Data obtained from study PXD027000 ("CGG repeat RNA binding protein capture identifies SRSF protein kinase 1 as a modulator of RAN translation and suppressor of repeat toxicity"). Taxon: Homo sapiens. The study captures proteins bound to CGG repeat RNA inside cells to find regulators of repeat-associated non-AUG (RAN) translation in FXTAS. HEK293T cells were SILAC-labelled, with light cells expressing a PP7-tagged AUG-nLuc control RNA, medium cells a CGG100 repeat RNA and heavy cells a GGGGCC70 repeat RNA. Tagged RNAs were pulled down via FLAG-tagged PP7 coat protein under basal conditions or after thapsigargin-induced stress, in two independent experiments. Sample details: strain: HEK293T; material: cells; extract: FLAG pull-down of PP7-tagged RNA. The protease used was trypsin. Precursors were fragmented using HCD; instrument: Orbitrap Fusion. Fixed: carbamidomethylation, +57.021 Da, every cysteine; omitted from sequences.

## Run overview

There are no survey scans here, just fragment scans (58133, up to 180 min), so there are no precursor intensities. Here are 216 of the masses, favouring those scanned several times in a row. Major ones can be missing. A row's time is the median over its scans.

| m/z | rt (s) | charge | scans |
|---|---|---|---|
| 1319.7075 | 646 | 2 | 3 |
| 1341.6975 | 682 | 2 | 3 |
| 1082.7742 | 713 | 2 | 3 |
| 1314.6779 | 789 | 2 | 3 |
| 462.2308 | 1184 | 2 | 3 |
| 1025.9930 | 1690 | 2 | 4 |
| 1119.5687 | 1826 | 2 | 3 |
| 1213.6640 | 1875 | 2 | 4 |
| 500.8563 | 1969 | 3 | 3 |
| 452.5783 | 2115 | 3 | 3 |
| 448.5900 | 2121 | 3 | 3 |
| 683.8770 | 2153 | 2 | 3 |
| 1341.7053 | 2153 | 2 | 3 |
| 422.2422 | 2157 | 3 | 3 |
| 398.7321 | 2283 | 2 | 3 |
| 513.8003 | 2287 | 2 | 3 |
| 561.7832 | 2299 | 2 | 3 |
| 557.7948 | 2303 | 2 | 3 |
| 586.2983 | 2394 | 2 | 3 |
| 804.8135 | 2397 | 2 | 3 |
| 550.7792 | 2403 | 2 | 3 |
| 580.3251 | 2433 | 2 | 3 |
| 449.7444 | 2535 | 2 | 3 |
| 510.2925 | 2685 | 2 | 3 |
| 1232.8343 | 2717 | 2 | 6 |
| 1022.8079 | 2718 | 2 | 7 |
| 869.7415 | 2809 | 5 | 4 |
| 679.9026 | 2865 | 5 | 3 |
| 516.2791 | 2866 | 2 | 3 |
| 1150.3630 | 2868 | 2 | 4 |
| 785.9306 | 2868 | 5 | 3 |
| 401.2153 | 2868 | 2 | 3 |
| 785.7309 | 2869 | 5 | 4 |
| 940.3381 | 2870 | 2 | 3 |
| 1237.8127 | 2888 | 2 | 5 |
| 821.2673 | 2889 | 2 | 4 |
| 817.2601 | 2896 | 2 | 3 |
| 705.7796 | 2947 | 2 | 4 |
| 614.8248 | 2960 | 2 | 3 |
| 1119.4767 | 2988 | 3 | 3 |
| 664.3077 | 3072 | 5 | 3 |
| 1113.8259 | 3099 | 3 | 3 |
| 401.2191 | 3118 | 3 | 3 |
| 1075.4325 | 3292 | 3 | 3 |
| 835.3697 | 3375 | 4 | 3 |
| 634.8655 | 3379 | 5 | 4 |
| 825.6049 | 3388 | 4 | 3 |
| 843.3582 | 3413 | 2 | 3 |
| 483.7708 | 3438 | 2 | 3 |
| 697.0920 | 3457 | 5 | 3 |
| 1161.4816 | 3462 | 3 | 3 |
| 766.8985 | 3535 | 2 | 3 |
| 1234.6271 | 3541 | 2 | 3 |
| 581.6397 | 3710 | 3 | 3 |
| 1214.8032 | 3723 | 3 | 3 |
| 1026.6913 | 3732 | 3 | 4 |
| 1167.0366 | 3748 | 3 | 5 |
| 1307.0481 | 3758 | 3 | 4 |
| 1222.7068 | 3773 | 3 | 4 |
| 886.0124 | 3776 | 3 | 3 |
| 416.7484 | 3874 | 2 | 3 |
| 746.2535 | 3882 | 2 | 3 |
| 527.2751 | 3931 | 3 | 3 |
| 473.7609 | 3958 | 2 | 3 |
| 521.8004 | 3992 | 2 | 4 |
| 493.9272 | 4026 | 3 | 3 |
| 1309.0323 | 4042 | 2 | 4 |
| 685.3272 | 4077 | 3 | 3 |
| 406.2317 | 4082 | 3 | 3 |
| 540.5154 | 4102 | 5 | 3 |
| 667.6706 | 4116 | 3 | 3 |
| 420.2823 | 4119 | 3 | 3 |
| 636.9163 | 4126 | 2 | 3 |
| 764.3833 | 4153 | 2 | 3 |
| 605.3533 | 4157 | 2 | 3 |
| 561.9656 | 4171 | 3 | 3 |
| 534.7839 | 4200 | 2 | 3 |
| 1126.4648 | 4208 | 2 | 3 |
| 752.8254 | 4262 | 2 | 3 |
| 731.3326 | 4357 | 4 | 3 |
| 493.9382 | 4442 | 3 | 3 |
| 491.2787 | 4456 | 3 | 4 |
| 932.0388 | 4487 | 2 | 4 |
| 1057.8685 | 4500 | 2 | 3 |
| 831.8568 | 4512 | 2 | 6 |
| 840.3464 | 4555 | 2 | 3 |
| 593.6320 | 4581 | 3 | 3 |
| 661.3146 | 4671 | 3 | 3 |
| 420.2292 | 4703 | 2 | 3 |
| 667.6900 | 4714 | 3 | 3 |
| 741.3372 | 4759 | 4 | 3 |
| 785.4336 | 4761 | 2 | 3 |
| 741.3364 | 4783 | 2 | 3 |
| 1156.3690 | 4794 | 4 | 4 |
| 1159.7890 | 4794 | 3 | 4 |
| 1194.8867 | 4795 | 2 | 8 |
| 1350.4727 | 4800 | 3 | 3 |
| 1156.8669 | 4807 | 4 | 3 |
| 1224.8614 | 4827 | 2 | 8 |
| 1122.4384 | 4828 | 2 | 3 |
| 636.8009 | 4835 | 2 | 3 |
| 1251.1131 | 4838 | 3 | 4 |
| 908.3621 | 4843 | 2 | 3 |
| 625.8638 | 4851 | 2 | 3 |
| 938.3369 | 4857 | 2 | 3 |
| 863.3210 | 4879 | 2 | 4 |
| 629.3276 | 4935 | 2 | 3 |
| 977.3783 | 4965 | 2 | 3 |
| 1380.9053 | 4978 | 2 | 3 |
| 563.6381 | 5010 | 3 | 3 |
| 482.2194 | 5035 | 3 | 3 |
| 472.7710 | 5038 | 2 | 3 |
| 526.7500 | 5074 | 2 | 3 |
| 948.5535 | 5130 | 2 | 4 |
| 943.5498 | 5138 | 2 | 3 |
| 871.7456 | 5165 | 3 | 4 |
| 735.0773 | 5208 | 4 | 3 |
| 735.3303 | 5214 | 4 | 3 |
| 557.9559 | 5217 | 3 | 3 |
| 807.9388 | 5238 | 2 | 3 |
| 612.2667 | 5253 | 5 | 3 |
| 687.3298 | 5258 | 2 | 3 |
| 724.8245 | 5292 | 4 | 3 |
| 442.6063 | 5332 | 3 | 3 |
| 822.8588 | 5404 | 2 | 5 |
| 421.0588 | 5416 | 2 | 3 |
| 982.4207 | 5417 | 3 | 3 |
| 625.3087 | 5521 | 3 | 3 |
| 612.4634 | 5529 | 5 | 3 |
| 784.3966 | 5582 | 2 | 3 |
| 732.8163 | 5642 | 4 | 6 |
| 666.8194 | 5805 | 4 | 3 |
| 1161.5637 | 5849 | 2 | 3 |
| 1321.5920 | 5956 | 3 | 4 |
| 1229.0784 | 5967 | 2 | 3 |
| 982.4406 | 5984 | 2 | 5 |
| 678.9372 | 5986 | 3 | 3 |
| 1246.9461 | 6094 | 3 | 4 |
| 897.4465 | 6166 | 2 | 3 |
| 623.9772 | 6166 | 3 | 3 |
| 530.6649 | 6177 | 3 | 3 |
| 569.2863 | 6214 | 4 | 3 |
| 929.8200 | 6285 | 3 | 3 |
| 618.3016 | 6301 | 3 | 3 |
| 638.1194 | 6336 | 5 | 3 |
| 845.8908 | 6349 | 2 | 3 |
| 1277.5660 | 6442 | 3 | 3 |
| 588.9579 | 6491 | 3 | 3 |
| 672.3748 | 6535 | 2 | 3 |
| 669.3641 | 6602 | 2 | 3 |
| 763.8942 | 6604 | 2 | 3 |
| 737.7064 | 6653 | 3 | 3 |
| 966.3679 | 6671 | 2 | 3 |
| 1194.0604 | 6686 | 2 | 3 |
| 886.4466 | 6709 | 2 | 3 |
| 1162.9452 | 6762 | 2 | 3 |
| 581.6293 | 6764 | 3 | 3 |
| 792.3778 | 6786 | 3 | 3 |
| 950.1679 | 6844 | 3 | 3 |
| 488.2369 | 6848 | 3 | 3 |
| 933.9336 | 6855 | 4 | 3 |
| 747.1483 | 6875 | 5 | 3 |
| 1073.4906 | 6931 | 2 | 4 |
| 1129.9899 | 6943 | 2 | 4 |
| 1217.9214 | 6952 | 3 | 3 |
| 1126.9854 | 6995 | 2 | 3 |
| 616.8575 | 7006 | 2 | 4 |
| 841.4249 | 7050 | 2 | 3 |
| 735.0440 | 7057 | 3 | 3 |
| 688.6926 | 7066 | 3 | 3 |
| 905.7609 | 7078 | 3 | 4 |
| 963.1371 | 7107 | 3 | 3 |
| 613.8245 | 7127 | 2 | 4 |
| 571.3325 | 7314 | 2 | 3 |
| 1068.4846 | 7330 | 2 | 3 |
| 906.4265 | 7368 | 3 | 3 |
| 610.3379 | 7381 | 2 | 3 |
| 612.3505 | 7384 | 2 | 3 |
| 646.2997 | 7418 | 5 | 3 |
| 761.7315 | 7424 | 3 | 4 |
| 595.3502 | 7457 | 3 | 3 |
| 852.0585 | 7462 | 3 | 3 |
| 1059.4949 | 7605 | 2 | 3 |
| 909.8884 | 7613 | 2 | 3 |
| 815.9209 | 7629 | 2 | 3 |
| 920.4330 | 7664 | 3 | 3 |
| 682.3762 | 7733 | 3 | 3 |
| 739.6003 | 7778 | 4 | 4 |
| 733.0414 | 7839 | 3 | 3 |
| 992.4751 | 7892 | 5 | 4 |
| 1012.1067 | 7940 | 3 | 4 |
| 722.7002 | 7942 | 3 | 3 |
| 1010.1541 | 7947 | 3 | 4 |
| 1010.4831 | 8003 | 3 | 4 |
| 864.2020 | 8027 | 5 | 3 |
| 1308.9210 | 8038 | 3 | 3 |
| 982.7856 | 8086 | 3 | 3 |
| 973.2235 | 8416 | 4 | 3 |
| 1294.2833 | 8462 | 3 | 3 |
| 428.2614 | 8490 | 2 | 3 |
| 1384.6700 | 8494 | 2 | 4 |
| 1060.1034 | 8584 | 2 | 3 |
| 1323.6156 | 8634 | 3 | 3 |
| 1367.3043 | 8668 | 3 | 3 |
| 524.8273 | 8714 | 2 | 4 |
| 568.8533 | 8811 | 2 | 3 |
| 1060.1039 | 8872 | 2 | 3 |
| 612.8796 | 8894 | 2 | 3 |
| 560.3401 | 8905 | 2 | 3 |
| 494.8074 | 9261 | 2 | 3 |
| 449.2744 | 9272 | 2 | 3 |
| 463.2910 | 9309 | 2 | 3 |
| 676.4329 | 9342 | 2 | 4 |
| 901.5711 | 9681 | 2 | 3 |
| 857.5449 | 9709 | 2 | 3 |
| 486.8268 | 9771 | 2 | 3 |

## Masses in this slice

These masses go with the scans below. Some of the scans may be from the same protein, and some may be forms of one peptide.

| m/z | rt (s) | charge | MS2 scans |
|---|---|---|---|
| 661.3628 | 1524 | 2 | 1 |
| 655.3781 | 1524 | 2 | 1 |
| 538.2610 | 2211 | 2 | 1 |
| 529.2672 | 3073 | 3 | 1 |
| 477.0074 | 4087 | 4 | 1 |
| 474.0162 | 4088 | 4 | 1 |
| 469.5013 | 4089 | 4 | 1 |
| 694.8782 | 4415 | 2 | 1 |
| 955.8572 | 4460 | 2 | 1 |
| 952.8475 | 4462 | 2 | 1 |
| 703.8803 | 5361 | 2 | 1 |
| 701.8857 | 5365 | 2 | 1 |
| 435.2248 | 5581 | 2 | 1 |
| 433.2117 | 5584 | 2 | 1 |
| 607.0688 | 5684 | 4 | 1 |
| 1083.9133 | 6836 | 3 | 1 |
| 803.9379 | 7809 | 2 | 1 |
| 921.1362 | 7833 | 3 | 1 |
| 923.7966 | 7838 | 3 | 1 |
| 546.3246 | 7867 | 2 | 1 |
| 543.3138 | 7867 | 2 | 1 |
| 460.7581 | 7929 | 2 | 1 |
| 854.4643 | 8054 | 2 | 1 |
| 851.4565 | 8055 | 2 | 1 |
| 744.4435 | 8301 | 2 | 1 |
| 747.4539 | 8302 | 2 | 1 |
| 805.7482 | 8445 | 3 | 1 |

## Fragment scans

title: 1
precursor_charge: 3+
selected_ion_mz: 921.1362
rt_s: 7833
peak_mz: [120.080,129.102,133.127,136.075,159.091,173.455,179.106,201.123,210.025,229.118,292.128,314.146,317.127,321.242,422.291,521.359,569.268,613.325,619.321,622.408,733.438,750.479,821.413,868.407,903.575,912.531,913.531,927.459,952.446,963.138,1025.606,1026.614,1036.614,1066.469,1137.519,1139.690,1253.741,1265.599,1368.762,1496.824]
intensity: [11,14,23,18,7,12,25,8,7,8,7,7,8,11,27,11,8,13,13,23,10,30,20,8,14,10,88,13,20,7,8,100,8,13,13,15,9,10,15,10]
Peak identities: y3 +GLK(+4) 321.24, y4 +T 422.29, y5 +V 521.36, y6 +T 622.41, y7 +Q 750.48, y8 +Y 913.53, y9 +L 1026.61, y10 +I 1139.69, y11 +N 1253.74, y12 +D 1368.76, y13 +Q 1496.82, b5 619.32, b7 +MA 821.41, b8 +M 952.45, b9 +N 1066.47, b10 +A 1137.52, b10++ 569.27, b11 +Q 1265.60, b15++ 868.41, y1-H2O 133.13, y7-NH3 733.44, internal TV 201.12, internal YQ 292.13, internal NAQ 314.15, internal AMN 317.13, imm. Y 136.08
Candidate sequences:
* LK(+4)EEDMAMNAQQDNILYQTVTGLK(+4) [very strong]
Protein: Serine/threonine-protein kinase RIO1 (RIOK1, Q9BRS2)

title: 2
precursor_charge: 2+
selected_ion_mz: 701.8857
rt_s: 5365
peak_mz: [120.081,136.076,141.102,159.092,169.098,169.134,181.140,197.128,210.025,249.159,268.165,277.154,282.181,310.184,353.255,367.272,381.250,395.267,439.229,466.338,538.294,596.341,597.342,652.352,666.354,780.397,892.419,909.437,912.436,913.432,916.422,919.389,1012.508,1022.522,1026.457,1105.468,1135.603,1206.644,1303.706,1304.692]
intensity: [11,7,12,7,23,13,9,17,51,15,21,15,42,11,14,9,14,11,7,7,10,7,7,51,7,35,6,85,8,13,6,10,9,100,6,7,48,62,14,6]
Peak identities: y1 +R(+6) 181.14, y2 +E 310.18, y3 +E 439.23, y4 +V 538.29, y5 +Q 666.35, y6 +N 780.40, y7 +E 909.44, y8 +L 1022.52, y9 +L 1135.60, y10 +A 1206.64, y11 +P 1303.71, y11++ 652.35, b2 +VP 197.13, b3 +A 268.17, b4 +L 381.25, y7-NH3 892.42, a2 169.13, a4 353.26, internal PA-CO 141.10, internal PA 169.10, internal PAL 282.18, internal PALL 395.27
Candidate sequences:
* VPALLENQVEER(+6) [very strong]
Protein: Serine/threonine-protein kinase RIO1 (RIOK1, Q9BRS2)

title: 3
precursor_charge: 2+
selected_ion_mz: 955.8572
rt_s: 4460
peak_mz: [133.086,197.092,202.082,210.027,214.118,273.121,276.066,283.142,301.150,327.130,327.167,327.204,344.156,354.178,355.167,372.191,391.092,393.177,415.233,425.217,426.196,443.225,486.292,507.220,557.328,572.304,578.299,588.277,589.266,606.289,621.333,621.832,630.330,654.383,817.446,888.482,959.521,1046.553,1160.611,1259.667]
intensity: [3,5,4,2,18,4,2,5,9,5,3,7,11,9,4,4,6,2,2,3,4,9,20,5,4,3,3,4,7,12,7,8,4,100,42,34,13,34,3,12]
Peak identities: no ion series assigned
Candidate sequences: no peptide assigned

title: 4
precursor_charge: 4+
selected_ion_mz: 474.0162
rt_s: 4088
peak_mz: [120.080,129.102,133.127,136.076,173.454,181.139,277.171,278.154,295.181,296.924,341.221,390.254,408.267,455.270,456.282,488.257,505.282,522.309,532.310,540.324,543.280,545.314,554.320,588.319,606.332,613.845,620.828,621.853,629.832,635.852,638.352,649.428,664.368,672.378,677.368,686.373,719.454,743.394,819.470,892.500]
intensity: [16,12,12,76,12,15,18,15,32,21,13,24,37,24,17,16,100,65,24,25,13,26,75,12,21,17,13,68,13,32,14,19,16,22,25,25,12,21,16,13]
Peak identities: y1 +R(+6) 181.14, y2 +N 295.18, y3 +L 408.27, y4 +N 522.31, y10++ 638.35, b2 +R(+6)N 277.17, b3 +L 390.25, b4 +D 505.28, b7++ +IER(+6) 455.27, b9++ +PT 554.32, b10++ +Y 635.85, b11++ +T 686.37, b12++ +N 743.39, y2-NH3 278.15, y5-NH3 606.33, y10-NH3++ 629.83, b4-NH3 488.26, b7-NH3 892.50, b9-H2O++ 545.31, b11-H2O++ 677.37, imm. Y 136.08
Candidate sequences:
* R(+6)NLDIER(+6)PTYTNLNR(+6) [very strong]
Protein: Tubulin alpha-1B chain (TUBA1B, P68363) (or a close relative)

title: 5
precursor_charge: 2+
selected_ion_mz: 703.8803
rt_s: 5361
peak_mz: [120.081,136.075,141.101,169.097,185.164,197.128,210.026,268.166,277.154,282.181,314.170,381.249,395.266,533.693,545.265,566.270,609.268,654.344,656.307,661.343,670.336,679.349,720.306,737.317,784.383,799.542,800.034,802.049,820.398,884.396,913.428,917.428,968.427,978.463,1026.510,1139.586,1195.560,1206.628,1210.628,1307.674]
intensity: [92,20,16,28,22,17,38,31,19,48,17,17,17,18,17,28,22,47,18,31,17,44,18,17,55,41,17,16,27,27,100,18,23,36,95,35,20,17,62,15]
Relative to scan 2, this peptide measures about 3.99 Da heavier. Recurring here: that scan's b2, b3 and b4. Shifted by that mass: that scan's y2 to 314.17, y5 to 670.34, y6 to 784.38, y7 to 913.43, y8 to 1026.51.
Peak identities: y2 +ER(+10) 314.17, y5 +QVE 670.34, y6 +N 784.38, y7 +E 913.43, y8 +L 1026.51, y9 +L 1139.59, y10 +A 1210.63, y11 +P 1307.67, y11++ 654.34, b2 +VP 197.13, b3 +A 268.17, b4 +L 381.25, internal PA-CO 141.10, internal PA 169.10, internal PAL 282.18, internal PALL 395.27
Candidate sequences:
* VPALLENQVEER(+10) [very strong]
Protein: Serine/threonine-protein kinase RIO1 (RIOK1, Q9BRS2)

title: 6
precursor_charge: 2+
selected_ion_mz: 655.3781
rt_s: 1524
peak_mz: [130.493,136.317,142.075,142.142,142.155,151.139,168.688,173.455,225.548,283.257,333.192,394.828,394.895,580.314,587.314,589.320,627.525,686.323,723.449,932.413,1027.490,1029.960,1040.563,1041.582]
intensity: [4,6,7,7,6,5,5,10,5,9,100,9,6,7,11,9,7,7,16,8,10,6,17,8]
Peak identities: y1 +K(+4) 151.14, y2 +K(+4) 283.26, y6 723.45, y9 +TTD 1040.56, y10++ +H 589.32, b5 587.31, b9 1027.49, b10++ +K(+4) 580.31
Candidate sequences:
* K(+4)HTTDPDIDK(+4)K(+4) [very strong]
Protein: Serine/threonine-protein kinase RIO1 (RIOK1, Q9BRS2)

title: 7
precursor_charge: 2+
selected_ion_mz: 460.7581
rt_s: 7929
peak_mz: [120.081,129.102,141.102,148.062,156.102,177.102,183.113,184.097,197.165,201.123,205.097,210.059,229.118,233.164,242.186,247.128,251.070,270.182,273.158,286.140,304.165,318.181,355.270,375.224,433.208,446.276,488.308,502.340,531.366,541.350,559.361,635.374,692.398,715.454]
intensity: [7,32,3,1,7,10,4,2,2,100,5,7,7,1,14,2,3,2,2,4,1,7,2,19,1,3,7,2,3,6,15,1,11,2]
Peak identities: y2 +LD 247.13, y3 +K 375.22, y4 +I 488.31, y5 +F 635.37, y6 +G 692.40, b2 +DI 229.12, b3 +G 286.14, b4 +F 433.21, a2 201.12, internal GF-CO 177.10, internal GF 205.10, internal IK 242.19, internal IGF 318.18, internal IKL 355.27, internal GFIK 446.28, internal FIKL 502.34, imm. F 120.08
Candidate sequences:
* DIGFIKLD [very strong]
Protein: Small ribosomal subunit protein uS14 (RPS29, P62273)

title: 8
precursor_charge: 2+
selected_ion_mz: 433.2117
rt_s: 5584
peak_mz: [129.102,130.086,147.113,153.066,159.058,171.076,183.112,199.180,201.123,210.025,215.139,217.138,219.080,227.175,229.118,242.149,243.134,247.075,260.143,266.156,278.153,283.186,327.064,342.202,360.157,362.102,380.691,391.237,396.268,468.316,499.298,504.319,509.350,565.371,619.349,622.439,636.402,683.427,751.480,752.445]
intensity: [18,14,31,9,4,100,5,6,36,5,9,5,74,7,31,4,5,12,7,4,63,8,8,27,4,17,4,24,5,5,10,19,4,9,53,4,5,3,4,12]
Peak identities: y1 +K 147.11, y2 +M 278.15, y3 +I 391.24, y4 +I 504.32, y5 +D 619.35, b2 +DM 247.08, b3 +D 362.10, y1-H2O 129.10, y1-NH3 130.09, y2-H2O 260.14, a2 219.08, internal II-CO 199.18, internal DI-CO 201.12, internal II 227.18, internal DI 229.12, internal DII 342.20, internal MDI 360.16
Candidate sequences:
* DMDIIMK [very strong]
Protein: Serine/threonine-protein kinase RIO1 (RIOK1, Q9BRS2)

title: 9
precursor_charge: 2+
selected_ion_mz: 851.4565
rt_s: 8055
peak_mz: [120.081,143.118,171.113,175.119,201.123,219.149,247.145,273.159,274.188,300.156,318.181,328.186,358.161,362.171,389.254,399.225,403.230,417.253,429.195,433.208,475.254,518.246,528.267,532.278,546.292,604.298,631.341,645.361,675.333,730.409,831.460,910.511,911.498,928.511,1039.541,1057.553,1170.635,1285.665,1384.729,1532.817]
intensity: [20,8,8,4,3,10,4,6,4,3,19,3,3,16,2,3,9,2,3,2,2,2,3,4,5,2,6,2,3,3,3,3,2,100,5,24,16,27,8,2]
Peak identities: y1 +R 175.12, y2 +V 274.19, y3 +E 403.23, y5 +ID 631.34, y6 +V 730.41, y7 +T 831.46, y8 +P 928.51, y9 +E 1057.55, y10 +L 1170.64, y11 +D 1285.67, y12 +V 1384.73, b2 +AV 171.11, b3 +F 318.18, b4 +V 417.25, b5 +D 532.28, b6 +L 645.36, y9-H2O 1039.54, a2 143.12, a4 389.25, internal TV 201.12, internal VF-CO 219.15, internal VF 247.15, internal VDL 328.19, internal DLE 358.16, internal FVD 362.17, internal FVDL 475.25, imm. F 120.08
Candidate sequences:
* AVFVDLEPTVIDEVR [very strong]
Protein: Tubulin alpha-1B chain (TUBA1B, P68363) (or a close relative)

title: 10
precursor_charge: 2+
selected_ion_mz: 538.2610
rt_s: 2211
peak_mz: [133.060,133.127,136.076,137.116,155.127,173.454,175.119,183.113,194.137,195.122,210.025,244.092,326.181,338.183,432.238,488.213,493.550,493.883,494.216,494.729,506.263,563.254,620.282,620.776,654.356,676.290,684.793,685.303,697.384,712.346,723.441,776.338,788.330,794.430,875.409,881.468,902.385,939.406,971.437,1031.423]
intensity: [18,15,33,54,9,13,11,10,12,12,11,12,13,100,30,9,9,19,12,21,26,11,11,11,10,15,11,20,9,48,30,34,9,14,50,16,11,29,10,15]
Peak identities: y6 776.34, y7 +Y 939.41, y6-CH4SO 712.35, y7-CH4SO 875.41, p-CH4SO++ 506.26, imm. Y 136.08
Candidate sequences:
* K(+8)YGLNM(ox)CR(+10) [moderate]
Protein: Small ribosomal subunit protein uS14 (RPS29, P62273), if the peptide is right

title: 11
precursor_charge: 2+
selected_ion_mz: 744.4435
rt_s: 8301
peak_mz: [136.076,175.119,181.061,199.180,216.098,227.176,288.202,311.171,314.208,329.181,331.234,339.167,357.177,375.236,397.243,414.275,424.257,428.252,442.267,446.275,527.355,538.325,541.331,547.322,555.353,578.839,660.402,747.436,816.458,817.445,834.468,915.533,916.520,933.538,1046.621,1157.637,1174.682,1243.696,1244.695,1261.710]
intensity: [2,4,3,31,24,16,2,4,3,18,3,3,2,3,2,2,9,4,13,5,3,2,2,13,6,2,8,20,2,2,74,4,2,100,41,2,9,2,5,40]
Peak identities: y1 +R 175.12, y2 +L 288.20, y3 +S 375.24, y4 +A 446.28, y5 +T 547.32, y6 +I 660.40, y7 +S 747.44, y8 +S 834.47, y9 +V 933.54, y10 +I 1046.62, y11 +Q 1174.68, y12 +S 1261.71, b2 +LI 227.18, b3 +S 314.21, b4 +Q 442.27, b5 +I 555.35, y8-H2O 816.46, y8-NH3 817.45, y9-H2O 915.53, y9-NH3 916.52, y11-H2O++ 578.84, y12-H2O 1243.70, y12-NH3 1244.70, b4-H2O 424.26, b5-NH3 538.33, a2 199.18, a4 414.28, a5 527.36, internal SQ 216.10, internal ISQ-H2O 311.17, internal ISQ 329.18, internal SQIV 428.25
Candidate sequences:
* LISQIVSSITASLR [very strong]
Protein: Tubulin alpha-1B chain (TUBA1B, P68363) (or a close relative)

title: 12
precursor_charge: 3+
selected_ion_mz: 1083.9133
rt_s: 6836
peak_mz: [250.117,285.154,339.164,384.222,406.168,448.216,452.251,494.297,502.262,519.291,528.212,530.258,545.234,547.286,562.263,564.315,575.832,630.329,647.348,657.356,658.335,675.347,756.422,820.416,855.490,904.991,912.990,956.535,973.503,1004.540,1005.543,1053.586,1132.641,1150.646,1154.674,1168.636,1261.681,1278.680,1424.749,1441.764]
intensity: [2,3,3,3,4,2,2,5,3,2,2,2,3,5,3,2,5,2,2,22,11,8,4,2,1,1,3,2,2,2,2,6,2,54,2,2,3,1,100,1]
Peak identities: no ion series assigned
Candidate sequences: unassigned

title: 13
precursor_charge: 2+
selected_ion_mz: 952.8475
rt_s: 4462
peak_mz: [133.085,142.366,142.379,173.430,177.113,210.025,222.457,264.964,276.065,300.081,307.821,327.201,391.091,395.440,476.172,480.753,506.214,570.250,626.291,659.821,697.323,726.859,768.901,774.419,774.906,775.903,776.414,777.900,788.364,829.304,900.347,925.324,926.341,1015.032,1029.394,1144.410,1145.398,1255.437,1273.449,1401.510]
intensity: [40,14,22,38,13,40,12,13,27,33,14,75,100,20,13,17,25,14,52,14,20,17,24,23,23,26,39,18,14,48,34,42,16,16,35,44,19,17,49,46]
Peak identities: y4 506.21, y6 +CY 829.30, y7 +A 900.35, y8 +E 1029.39, y9 +D 1144.41, y10 +E 1273.45, y11 +Q 1401.51, b2 +DC 276.07, b3 +D 391.09, y10-H2O 1255.44
Candidate sequences:
* DCDLQEDEACYNCGR [very strong]
Protein: Isoform 4 of CCHC-type zinc finger nucleic acid binding protein (CNBP, P62633-4)

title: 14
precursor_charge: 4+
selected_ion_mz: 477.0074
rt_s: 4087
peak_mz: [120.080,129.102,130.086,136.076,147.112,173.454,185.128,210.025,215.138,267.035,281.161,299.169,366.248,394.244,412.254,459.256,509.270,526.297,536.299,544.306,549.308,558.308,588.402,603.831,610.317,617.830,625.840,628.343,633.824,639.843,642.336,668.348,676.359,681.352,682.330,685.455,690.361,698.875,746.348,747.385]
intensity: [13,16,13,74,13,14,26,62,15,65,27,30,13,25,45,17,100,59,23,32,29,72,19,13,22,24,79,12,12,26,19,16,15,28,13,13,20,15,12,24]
Peak identities: y1 +R(+10) 185.13, y2 +N 299.17, y3 +L 412.25, y4 +N 526.30, y10++ 642.34, y11++ +I 698.88, b2 +R(+10)N 281.16, b3 +L 394.24, b4 +D 509.27, b7++ +IER(+10) 459.26, b9++ +PT 558.31, b10++ +Y 639.84, b11++ +T 690.36, b12++ +N 747.39, y5-NH3 610.32, y10-NH3++ 633.82, b9-H2O++ 549.31, b11-H2O++ 681.35, a3 366.25, imm. Y 136.08
Candidate sequences:
* R(+10)NLDIER(+10)PTYTNLNR(+10) [very strong]
Protein: Tubulin alpha-1B chain (TUBA1B, P68363) (or a close relative)

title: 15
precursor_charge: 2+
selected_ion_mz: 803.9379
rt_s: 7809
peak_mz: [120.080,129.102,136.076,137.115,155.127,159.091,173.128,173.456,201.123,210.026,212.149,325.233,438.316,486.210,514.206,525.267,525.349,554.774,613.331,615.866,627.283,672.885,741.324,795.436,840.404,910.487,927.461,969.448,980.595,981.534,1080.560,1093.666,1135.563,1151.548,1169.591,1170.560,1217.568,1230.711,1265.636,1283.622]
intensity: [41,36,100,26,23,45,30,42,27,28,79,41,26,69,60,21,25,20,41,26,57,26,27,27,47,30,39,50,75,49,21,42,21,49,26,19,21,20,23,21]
Peak identities: y1 +K(+8) 155.13, y2 +G 212.15, y3 +L 325.23, y4 +L 438.32, y5 +S 525.35, y9 980.60, y10 +I 1093.67, y11 +H 1230.71, y11++ 615.87, y12++ +N 672.89, b4 514.21, b5 +I 627.28, b6 +N 741.32, b7 +V 840.40, b8 +E 969.45, y1-H2O 137.12, b10-H2O 1151.55, b11-NH3 1265.64, a4 486.21, p-NH3++ 795.44, internal LS-CO 173.13, internal LS 201.12, imm. F 120.08
Candidate sequences:
* DFNHINVELSLLGK(+8) [very strong]
Protein: Large ribosomal subunit protein uL6 (RPL9, P32969)

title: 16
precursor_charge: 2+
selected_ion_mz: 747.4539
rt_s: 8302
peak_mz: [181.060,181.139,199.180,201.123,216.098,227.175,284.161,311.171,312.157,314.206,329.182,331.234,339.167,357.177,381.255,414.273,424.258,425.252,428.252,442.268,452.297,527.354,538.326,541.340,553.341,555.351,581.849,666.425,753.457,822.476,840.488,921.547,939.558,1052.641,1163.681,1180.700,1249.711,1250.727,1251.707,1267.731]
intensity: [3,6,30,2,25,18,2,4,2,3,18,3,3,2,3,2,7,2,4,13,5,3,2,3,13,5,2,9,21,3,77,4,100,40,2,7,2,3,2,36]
Compared with scan 11, this peptide measures about 6.02 Da heavier. The peaks in common include scan 11's b2, b3, b4 and b5. Shifted by that mass: that scan's y1 to 181.14, y3 to 381.26, y4 to 452.30, y5 to 553.34, y6 to 666.43.
Peak identities: y1 +R(+6) 181.14, y3 +SL 381.26, y4 +A 452.30, y5 +T 553.34, y6 +I 666.43, y7 +S 753.46, y8 +S 840.49, y9 +V 939.56, y10 +I 1052.64, y11 +Q 1180.70, y12 +S 1267.73, b2 +LI 227.18, b3 +S 314.21, b4 +Q 442.27, b5 +I 555.35, y8-H2O 822.48, y9-H2O 921.55, y11-NH3 1163.68, y11-H2O++ 581.85, y12-H2O 1249.71, b4-H2O 424.26, b5-NH3 538.33, a2 199.18, a4 414.27, a5 527.35, internal IS 201.12, internal SQ 216.10, internal ISQ-H2O 311.17, internal ISQ 329.18, internal SQIV 428.25
Candidate sequences:
* LISQIVSSITASLR(+6) [very strong]
Protein: Tubulin alpha-1B chain (TUBA1B, P68363) (or a close relative)

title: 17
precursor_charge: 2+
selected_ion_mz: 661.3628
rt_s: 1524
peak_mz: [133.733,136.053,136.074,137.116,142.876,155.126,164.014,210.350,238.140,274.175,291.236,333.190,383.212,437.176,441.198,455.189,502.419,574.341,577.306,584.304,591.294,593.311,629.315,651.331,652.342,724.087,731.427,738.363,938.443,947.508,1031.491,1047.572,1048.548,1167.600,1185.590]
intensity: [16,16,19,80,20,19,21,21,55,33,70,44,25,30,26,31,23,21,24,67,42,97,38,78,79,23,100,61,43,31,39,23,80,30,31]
Peak identities: y1 +K(+8) 155.13, y2 +K(+8) 291.24, y6 731.43, y8 +TD 947.51, y9 +T 1048.55, y10 +H 1185.59, y10++ 593.31, b2 +K(+8)H 274.18, b5 +TTD 591.29, b9 1031.49, b10 +K(+8) 1167.60, b10++ 584.30, y1-H2O 137.12, internal DPDI 441.20, internal HTTD 455.19, internal PDIDK(+8) 577.31
Candidate sequences:
* K(+8)HTTDPDIDK(+8)K(+8) [very strong]
Protein: Serine/threonine-protein kinase RIO1 (RIOK1, Q9BRS2)

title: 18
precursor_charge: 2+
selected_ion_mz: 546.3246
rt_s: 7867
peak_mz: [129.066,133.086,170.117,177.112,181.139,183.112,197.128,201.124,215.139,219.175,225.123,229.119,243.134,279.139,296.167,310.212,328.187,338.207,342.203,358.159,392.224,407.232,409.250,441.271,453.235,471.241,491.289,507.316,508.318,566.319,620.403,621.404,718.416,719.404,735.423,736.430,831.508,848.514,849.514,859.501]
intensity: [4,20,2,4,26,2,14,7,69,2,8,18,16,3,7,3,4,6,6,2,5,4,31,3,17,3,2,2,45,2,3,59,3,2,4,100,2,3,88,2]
Peak identities: y1 +R(+6) 181.14, y2 +D 296.17, y3 +L 409.25, y4 +V 508.32, y5 +L 621.40, y6 +D 736.43, y7 +I 849.51, b2 +EI 243.13, b4 +ID 471.24, y2-NH3 279.14, y3-NH3 392.22, y4-NH3 491.29, y6-H2O 718.42, y6-NH3 719.40, y7-H2O 831.51, b2-H2O 225.12, b3-H2O 338.21, b4-H2O 453.24, b5-H2O 566.32, a2 215.14, internal ID-CO 201.12, internal ID 229.12, internal DLV 328.19, internal IID 342.20, internal IDLV 441.27
Candidate sequences:
* EIIDLVLDR(+6) [very strong]
Protein: Tubulin alpha-1B chain (TUBA1B, P68363) (or a close relative)

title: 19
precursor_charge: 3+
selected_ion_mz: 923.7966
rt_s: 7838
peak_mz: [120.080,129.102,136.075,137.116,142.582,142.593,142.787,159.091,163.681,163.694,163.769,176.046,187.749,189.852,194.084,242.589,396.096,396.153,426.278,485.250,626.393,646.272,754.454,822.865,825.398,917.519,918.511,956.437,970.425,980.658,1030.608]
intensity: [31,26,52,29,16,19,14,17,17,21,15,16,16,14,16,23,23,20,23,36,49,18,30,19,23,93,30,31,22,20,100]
Peak identities: y4 426.28, y6 +TV 626.39, y7 +Q 754.45, y8 +Y 917.52, y9 +L 1030.61, b7 825.40, b8 +M 956.44, y1-H2O 137.12, imm. Y 136.08
Candidate sequences:
* LK(+8)EEDMAMNAQQDNILYQTVTGLK(+8) [strong]
Protein: Serine/threonine-protein kinase RIO1 (RIOK1, Q9BRS2)

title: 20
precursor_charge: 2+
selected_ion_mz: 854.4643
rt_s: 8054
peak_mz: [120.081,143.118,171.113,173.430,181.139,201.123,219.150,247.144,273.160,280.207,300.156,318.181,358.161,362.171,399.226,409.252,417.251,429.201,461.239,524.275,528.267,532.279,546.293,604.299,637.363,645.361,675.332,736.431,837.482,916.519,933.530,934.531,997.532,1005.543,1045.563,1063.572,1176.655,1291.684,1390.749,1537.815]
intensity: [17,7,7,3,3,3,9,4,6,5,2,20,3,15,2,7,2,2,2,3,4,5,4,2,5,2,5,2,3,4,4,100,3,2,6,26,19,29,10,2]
Against scan 9, this peptide measures about 6.02 Da heavier. Shared peaks include scan 9's b2, b3, b4, b5 and b6. Shifted by that mass: scan 9's y1 to 181.14, y2 to 280.21, y3 to 409.25, y5 to 637.36, y6 to 736.43.
Peak identities: y1 +R(+6) 181.14, y2 +V 280.21, y3 +E 409.25, y4 +D 524.28, y5 +I 637.36, y6 +V 736.43, y7 +T 837.48, y8 +P 934.53, y9 +E 1063.57, y10 +L 1176.66, y11 +D 1291.68, y12 +V 1390.75, y13 +F 1537.82, b2 +AV 171.11, b3 +F 318.18, b4 +V 417.25, b5 +D 532.28, b6 +L 645.36, y8-H2O 916.52, y9-H2O 1045.56, a2 143.12, internal TV 201.12, internal VF-CO 219.15, internal VF 247.14, internal DLE 358.16, internal FVD 362.17, internal VFVD 461.24, imm. F 120.08
Candidate sequences:
* AVFVDLEPTVIDEVR(+6) [very strong]
Protein: Tubulin alpha-1B chain (TUBA1B, P68363) (or a close relative)

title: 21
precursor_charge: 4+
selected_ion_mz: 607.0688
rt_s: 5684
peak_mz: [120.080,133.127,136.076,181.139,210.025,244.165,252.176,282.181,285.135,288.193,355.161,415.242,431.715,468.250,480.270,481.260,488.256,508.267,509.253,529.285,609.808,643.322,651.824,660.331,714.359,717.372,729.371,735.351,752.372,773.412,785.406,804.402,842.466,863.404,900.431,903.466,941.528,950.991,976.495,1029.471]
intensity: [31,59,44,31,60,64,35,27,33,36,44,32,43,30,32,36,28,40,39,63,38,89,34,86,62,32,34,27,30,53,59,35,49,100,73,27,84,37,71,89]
Peak identities: y1 +R(+6) 181.14, y2 +A 252.18, y3 +Y 415.24, y4 +N 529.29, y5 +N 643.32, y6 +A 714.36, y7 +A 785.41, y8 +D 900.43, y9 +E 1029.47, y11++ +GK(+4) 609.81, y12++ +T 660.33, y14++ +LI 773.41, b6 752.37, y12-NH3++ 651.82, b4-H2O 508.27, b4-NH3 509.25, b6-NH3 735.35, b7-NH3 863.40, b7-H2O++ 431.72, b8-NH3 976.50, b8-H2O++ 488.26, internal FH 285.14, internal PEQ 355.16, imm. F 120.08, imm. Y 136.08
Candidate sequences:
* QLFHPEQLITGK(+4)EDAANNYAR(+6) [very strong]
Protein: Tubulin alpha-1B chain (TUBA1B, P68363) (or a close relative)

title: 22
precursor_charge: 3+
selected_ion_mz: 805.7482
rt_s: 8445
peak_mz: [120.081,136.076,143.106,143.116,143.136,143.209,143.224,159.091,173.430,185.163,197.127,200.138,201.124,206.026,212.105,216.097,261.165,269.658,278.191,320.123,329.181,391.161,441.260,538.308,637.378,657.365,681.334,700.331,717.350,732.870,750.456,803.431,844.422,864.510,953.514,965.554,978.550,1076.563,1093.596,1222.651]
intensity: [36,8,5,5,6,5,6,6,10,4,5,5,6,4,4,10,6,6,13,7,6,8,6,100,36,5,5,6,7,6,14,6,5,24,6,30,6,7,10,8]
Peak identities: y2 +PR(+6) 278.19, y3 +Y 441.26, y4 +P 538.31, y4++ 269.66, y5 +V 637.38, y6 +L 750.46, y7 +N 864.51, y8 +T 965.55, y9 +Q 1093.60, b3 +FDG 320.12, b4 +A 391.16, b7 +LNV 717.35, y2-NH3 261.17, y9-NH3 1076.56, y10-H2O 1222.65, b7-NH3 700.33, internal VP 197.13, internal TN 216.10, internal TNL 329.18, imm. F 120.08, imm. Y 136.08
Candidate sequences:
* FDGALNVDLTEFQTNLVPYPR(+6) [very strong]
Protein: Tubulin alpha-1B chain (TUBA1B, P68363) (or a close relative)

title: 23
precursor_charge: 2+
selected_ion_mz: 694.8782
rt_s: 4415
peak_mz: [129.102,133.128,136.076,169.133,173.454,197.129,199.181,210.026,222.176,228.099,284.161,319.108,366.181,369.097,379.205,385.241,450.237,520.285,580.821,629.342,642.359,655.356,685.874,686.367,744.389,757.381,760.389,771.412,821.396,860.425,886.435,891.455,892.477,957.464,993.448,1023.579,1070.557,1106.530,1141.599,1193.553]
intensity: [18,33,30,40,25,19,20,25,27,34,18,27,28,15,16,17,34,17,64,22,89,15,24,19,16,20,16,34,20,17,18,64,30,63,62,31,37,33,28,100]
Peak identities: y2 +AK(+4) 222.18, y3 +Y 385.24, y6 +DLM 744.39, y7 +F 891.46, y8 +K(+4) 1023.58, y9++ +H 580.82, b3 +LDH 366.18, b6 +K(+4)FD 760.39, y1-H2O 133.13, y10-H2O++ 629.34, p-H2O++ 685.87, p-NH3++ 686.37, imm. Y 136.08
Candidate sequences:
* LDHK(+4)FDLMYAK(+4) [very strong]
Protein: Tubulin alpha-1B chain (TUBA1B, P68363) (or a close relative)

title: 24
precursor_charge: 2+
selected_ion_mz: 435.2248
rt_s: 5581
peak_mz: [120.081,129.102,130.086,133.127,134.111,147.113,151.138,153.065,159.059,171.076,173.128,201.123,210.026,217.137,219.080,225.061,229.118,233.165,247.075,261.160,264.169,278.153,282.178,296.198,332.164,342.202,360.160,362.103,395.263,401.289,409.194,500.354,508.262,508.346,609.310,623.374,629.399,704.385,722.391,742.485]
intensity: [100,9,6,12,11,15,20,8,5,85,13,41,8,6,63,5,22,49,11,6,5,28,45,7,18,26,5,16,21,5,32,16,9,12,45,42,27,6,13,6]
Relative to scan 8, this peptide measures about 4.03 Da heavier. Shared peaks include that scan's b2 and b3. Shifted by that mass: scan 8's y1 to 151.14, y2 to 282.18, y3 to 395.26, y4 to 508.35, y5 to 623.37.
Peak identities: y1 +K(+4) 151.14, y2 +M 282.18, y3 +I 395.26, y4 +I 508.35, y5 +D 623.37, b2 +DM 247.08, b3 +D 362.10, y1-H2O 133.13, y1-NH3 134.11, y2-H2O 264.17, a2 219.08, internal DII 342.20, internal MDI 360.16
Candidate sequences:
* DMDIIMK(+4) [very strong]
Protein: Serine/threonine-protein kinase RIO1 (RIOK1, Q9BRS2)

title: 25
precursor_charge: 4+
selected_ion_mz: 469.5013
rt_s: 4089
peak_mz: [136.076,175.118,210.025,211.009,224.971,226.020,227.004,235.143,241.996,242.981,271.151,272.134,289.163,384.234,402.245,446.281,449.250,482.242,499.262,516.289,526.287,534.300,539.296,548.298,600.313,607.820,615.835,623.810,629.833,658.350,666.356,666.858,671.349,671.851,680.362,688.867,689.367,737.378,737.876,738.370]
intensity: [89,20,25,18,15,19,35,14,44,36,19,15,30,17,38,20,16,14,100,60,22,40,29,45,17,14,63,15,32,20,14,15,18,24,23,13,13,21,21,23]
Peak identities: y1 +R 175.12, y2 +N 289.16, y3 +L 402.25, y4 +N 516.29, y11++ 688.87, b2 +RN 271.15, b3 +L 384.23, b4 +D 499.26, b7++ +IER 449.25, b9++ +PT 548.30, b10++ +Y 629.83, b12++ +TN 737.38, y2-NH3 272.13, y5-NH3 600.31, y10-NH3++ 623.81, y12-NH3++ 737.88, b9-H2O++ 539.30, b11-H2O++ 671.35, imm. Y 136.08, b11-H2O++ isotope 671.85, y11++ isotope 689.37
Candidate sequences:
* RNLDIERPTYTNLNR [very strong]
Protein: Tubulin alpha-1B chain (TUBA1B, P68363) (or a close relative)

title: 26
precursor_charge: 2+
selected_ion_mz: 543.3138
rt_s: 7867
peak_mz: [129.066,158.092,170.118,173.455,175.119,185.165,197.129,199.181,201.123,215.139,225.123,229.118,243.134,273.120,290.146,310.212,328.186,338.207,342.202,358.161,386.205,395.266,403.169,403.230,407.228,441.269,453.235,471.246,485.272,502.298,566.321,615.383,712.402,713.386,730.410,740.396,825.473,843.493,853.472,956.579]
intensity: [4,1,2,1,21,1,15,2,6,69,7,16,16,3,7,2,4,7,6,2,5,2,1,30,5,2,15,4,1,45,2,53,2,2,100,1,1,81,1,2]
Compared with scan 18, the neutral mass is about 6.02 Da lighter. Recurring here: scan 18's b2 and b4. Shifted by that mass: that scan's y1 to 175.12, y2 to 290.15, y3 to 403.23, y4 to 502.30, y5 to 615.38.
Peak identities: y1 +R 175.12, y2 +D 290.15, y3 +L 403.23, y4 +V 502.30, y5 +L 615.38, y6 +D 730.41, y7 +I 843.49, y8 +I 956.58, b2 +EI 243.13, b4 +ID 471.25, y1-NH3 158.09, y2-NH3 273.12, y3-NH3 386.21, y4-NH3 485.27, y6-H2O 712.40, y6-NH3 713.39, b2-H2O 225.12, b3-H2O 338.21, b4-H2O 453.24, b5-H2O 566.32, a2 215.14, internal ID-CO 201.12, internal ID 229.12, internal DLV 328.19, internal IID 342.20, internal IDLV 441.27
Candidate sequences:
* EIIDLVLDR [very strong]
Protein: Tubulin alpha-1B chain (TUBA1B, P68363) (or a close relative)

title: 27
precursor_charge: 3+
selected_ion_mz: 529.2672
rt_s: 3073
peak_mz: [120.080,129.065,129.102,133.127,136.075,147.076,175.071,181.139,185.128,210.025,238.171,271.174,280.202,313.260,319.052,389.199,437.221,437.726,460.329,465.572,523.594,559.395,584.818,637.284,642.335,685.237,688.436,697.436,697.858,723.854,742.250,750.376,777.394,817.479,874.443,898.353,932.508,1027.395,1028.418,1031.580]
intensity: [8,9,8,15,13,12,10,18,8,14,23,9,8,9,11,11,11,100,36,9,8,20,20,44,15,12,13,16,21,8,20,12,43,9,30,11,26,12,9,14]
Peak identities: y1 +R(+6) 181.14, y2 +K(+4) 313.26, y3 +F 460.33, y4 +V 559.40, y4++ 280.20, y5 +E 688.44, y6 +E 817.48, y7 +D 932.51, y8 +V 1031.58, y9++ +H 584.82, y10++ +D 642.34, b2 +SS 175.07, b8 898.35, b9 +E 1027.40, y11-NH3++ 697.86, a2 147.08, p-NH3+++ 523.59, imm. F 120.08
Candidate sequences:
* SSQDHVDEEVFK(+4)R(+6) [very strong]
Protein: Serine/threonine-protein kinase RIO1 (RIOK1, Q9BRS2)

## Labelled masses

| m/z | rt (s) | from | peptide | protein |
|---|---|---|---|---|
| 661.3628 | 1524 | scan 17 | K(+8)HTTDPDIDK(+8)K(+8) | RIOK1 |
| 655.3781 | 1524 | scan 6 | K(+4)HTTDPDIDK(+4)K(+4) | RIOK1 |
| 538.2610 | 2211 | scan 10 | K(+8)YGLNM(ox)CR(+10) (uncertain) | RPS29, if the peptide is right |
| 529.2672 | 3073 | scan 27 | SSQDHVDEEVFK(+4)R(+6) | RIOK1 |
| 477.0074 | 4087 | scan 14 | R(+10)NLDIER(+10)PTYTNLNR(+10) | TUBA1B (or a close relative) |
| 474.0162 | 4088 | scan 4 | R(+6)NLDIER(+6)PTYTNLNR(+6) | TUBA1B (or a close relative) |
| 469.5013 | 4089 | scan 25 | RNLDIERPTYTNLNR | TUBA1B (or a close relative) |
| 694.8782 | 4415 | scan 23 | LDHK(+4)FDLMYAK(+4) | TUBA1B (or a close relative) |
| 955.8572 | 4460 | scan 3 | unknown | - |
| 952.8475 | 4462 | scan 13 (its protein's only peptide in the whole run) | DCDLQEDEACYNCGR | CNBP (rests on one peptide) |
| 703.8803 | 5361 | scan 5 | VPALLENQVEER(+10) | RIOK1 |
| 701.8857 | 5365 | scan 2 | VPALLENQVEER(+6) | RIOK1 |
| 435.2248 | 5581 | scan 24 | DMDIIMK(+4) | RIOK1 |
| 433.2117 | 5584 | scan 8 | DMDIIMK | RIOK1 |
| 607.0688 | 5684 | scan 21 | QLFHPEQLITGK(+4)EDAANNYAR(+6) | TUBA1B (or a close relative) |
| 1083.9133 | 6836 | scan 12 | unknown | - |
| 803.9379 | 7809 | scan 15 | DFNHINVELSLLGK(+8) | RPL9 |
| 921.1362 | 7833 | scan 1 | LK(+4)EEDMAMNAQQDNILYQTVTGLK(+4) | RIOK1 |
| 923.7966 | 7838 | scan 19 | LK(+8)EEDMAMNAQQDNILYQTVTGLK(+8) | RIOK1 |
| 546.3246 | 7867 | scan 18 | EIIDLVLDR(+6) | TUBA1B (or a close relative) |
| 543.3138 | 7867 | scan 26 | EIIDLVLDR | TUBA1B (or a close relative) |
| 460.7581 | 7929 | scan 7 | DIGFIKLD | RPS29 |
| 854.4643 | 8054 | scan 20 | AVFVDLEPTVIDEVR(+6) | TUBA1B (or a close relative) |
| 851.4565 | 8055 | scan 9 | AVFVDLEPTVIDEVR | TUBA1B (or a close relative) |
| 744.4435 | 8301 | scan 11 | LISQIVSSITASLR | TUBA1B (or a close relative) |
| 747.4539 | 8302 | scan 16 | LISQIVSSITASLR(+6) | TUBA1B (or a close relative) |
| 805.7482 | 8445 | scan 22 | FDGALNVDLTEFQTNLVPYPR(+6) | TUBA1B (or a close relative) |

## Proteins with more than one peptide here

- Scans 1, 2, 5, 6, 8, 17, 19, 24 and 27: 5 peptides of Serine/threonine-protein kinase RIO1 (RIOK1, Q9BRS2). These scans cover residues 415-427, 443-473, 482-493 and 522-532 of its 568 residues.
- Scans 4, 9, 11, 14, 16, 18, 20, 21, 22, 23, 25 and 26: 7 peptides of Tubulin alpha-1B chain (TUBA1B, P68363). These scans cover residues 65-79, 85-105, 113-121, 215-264 and 391-401 of its 451 residues. Each could also come from a close relative.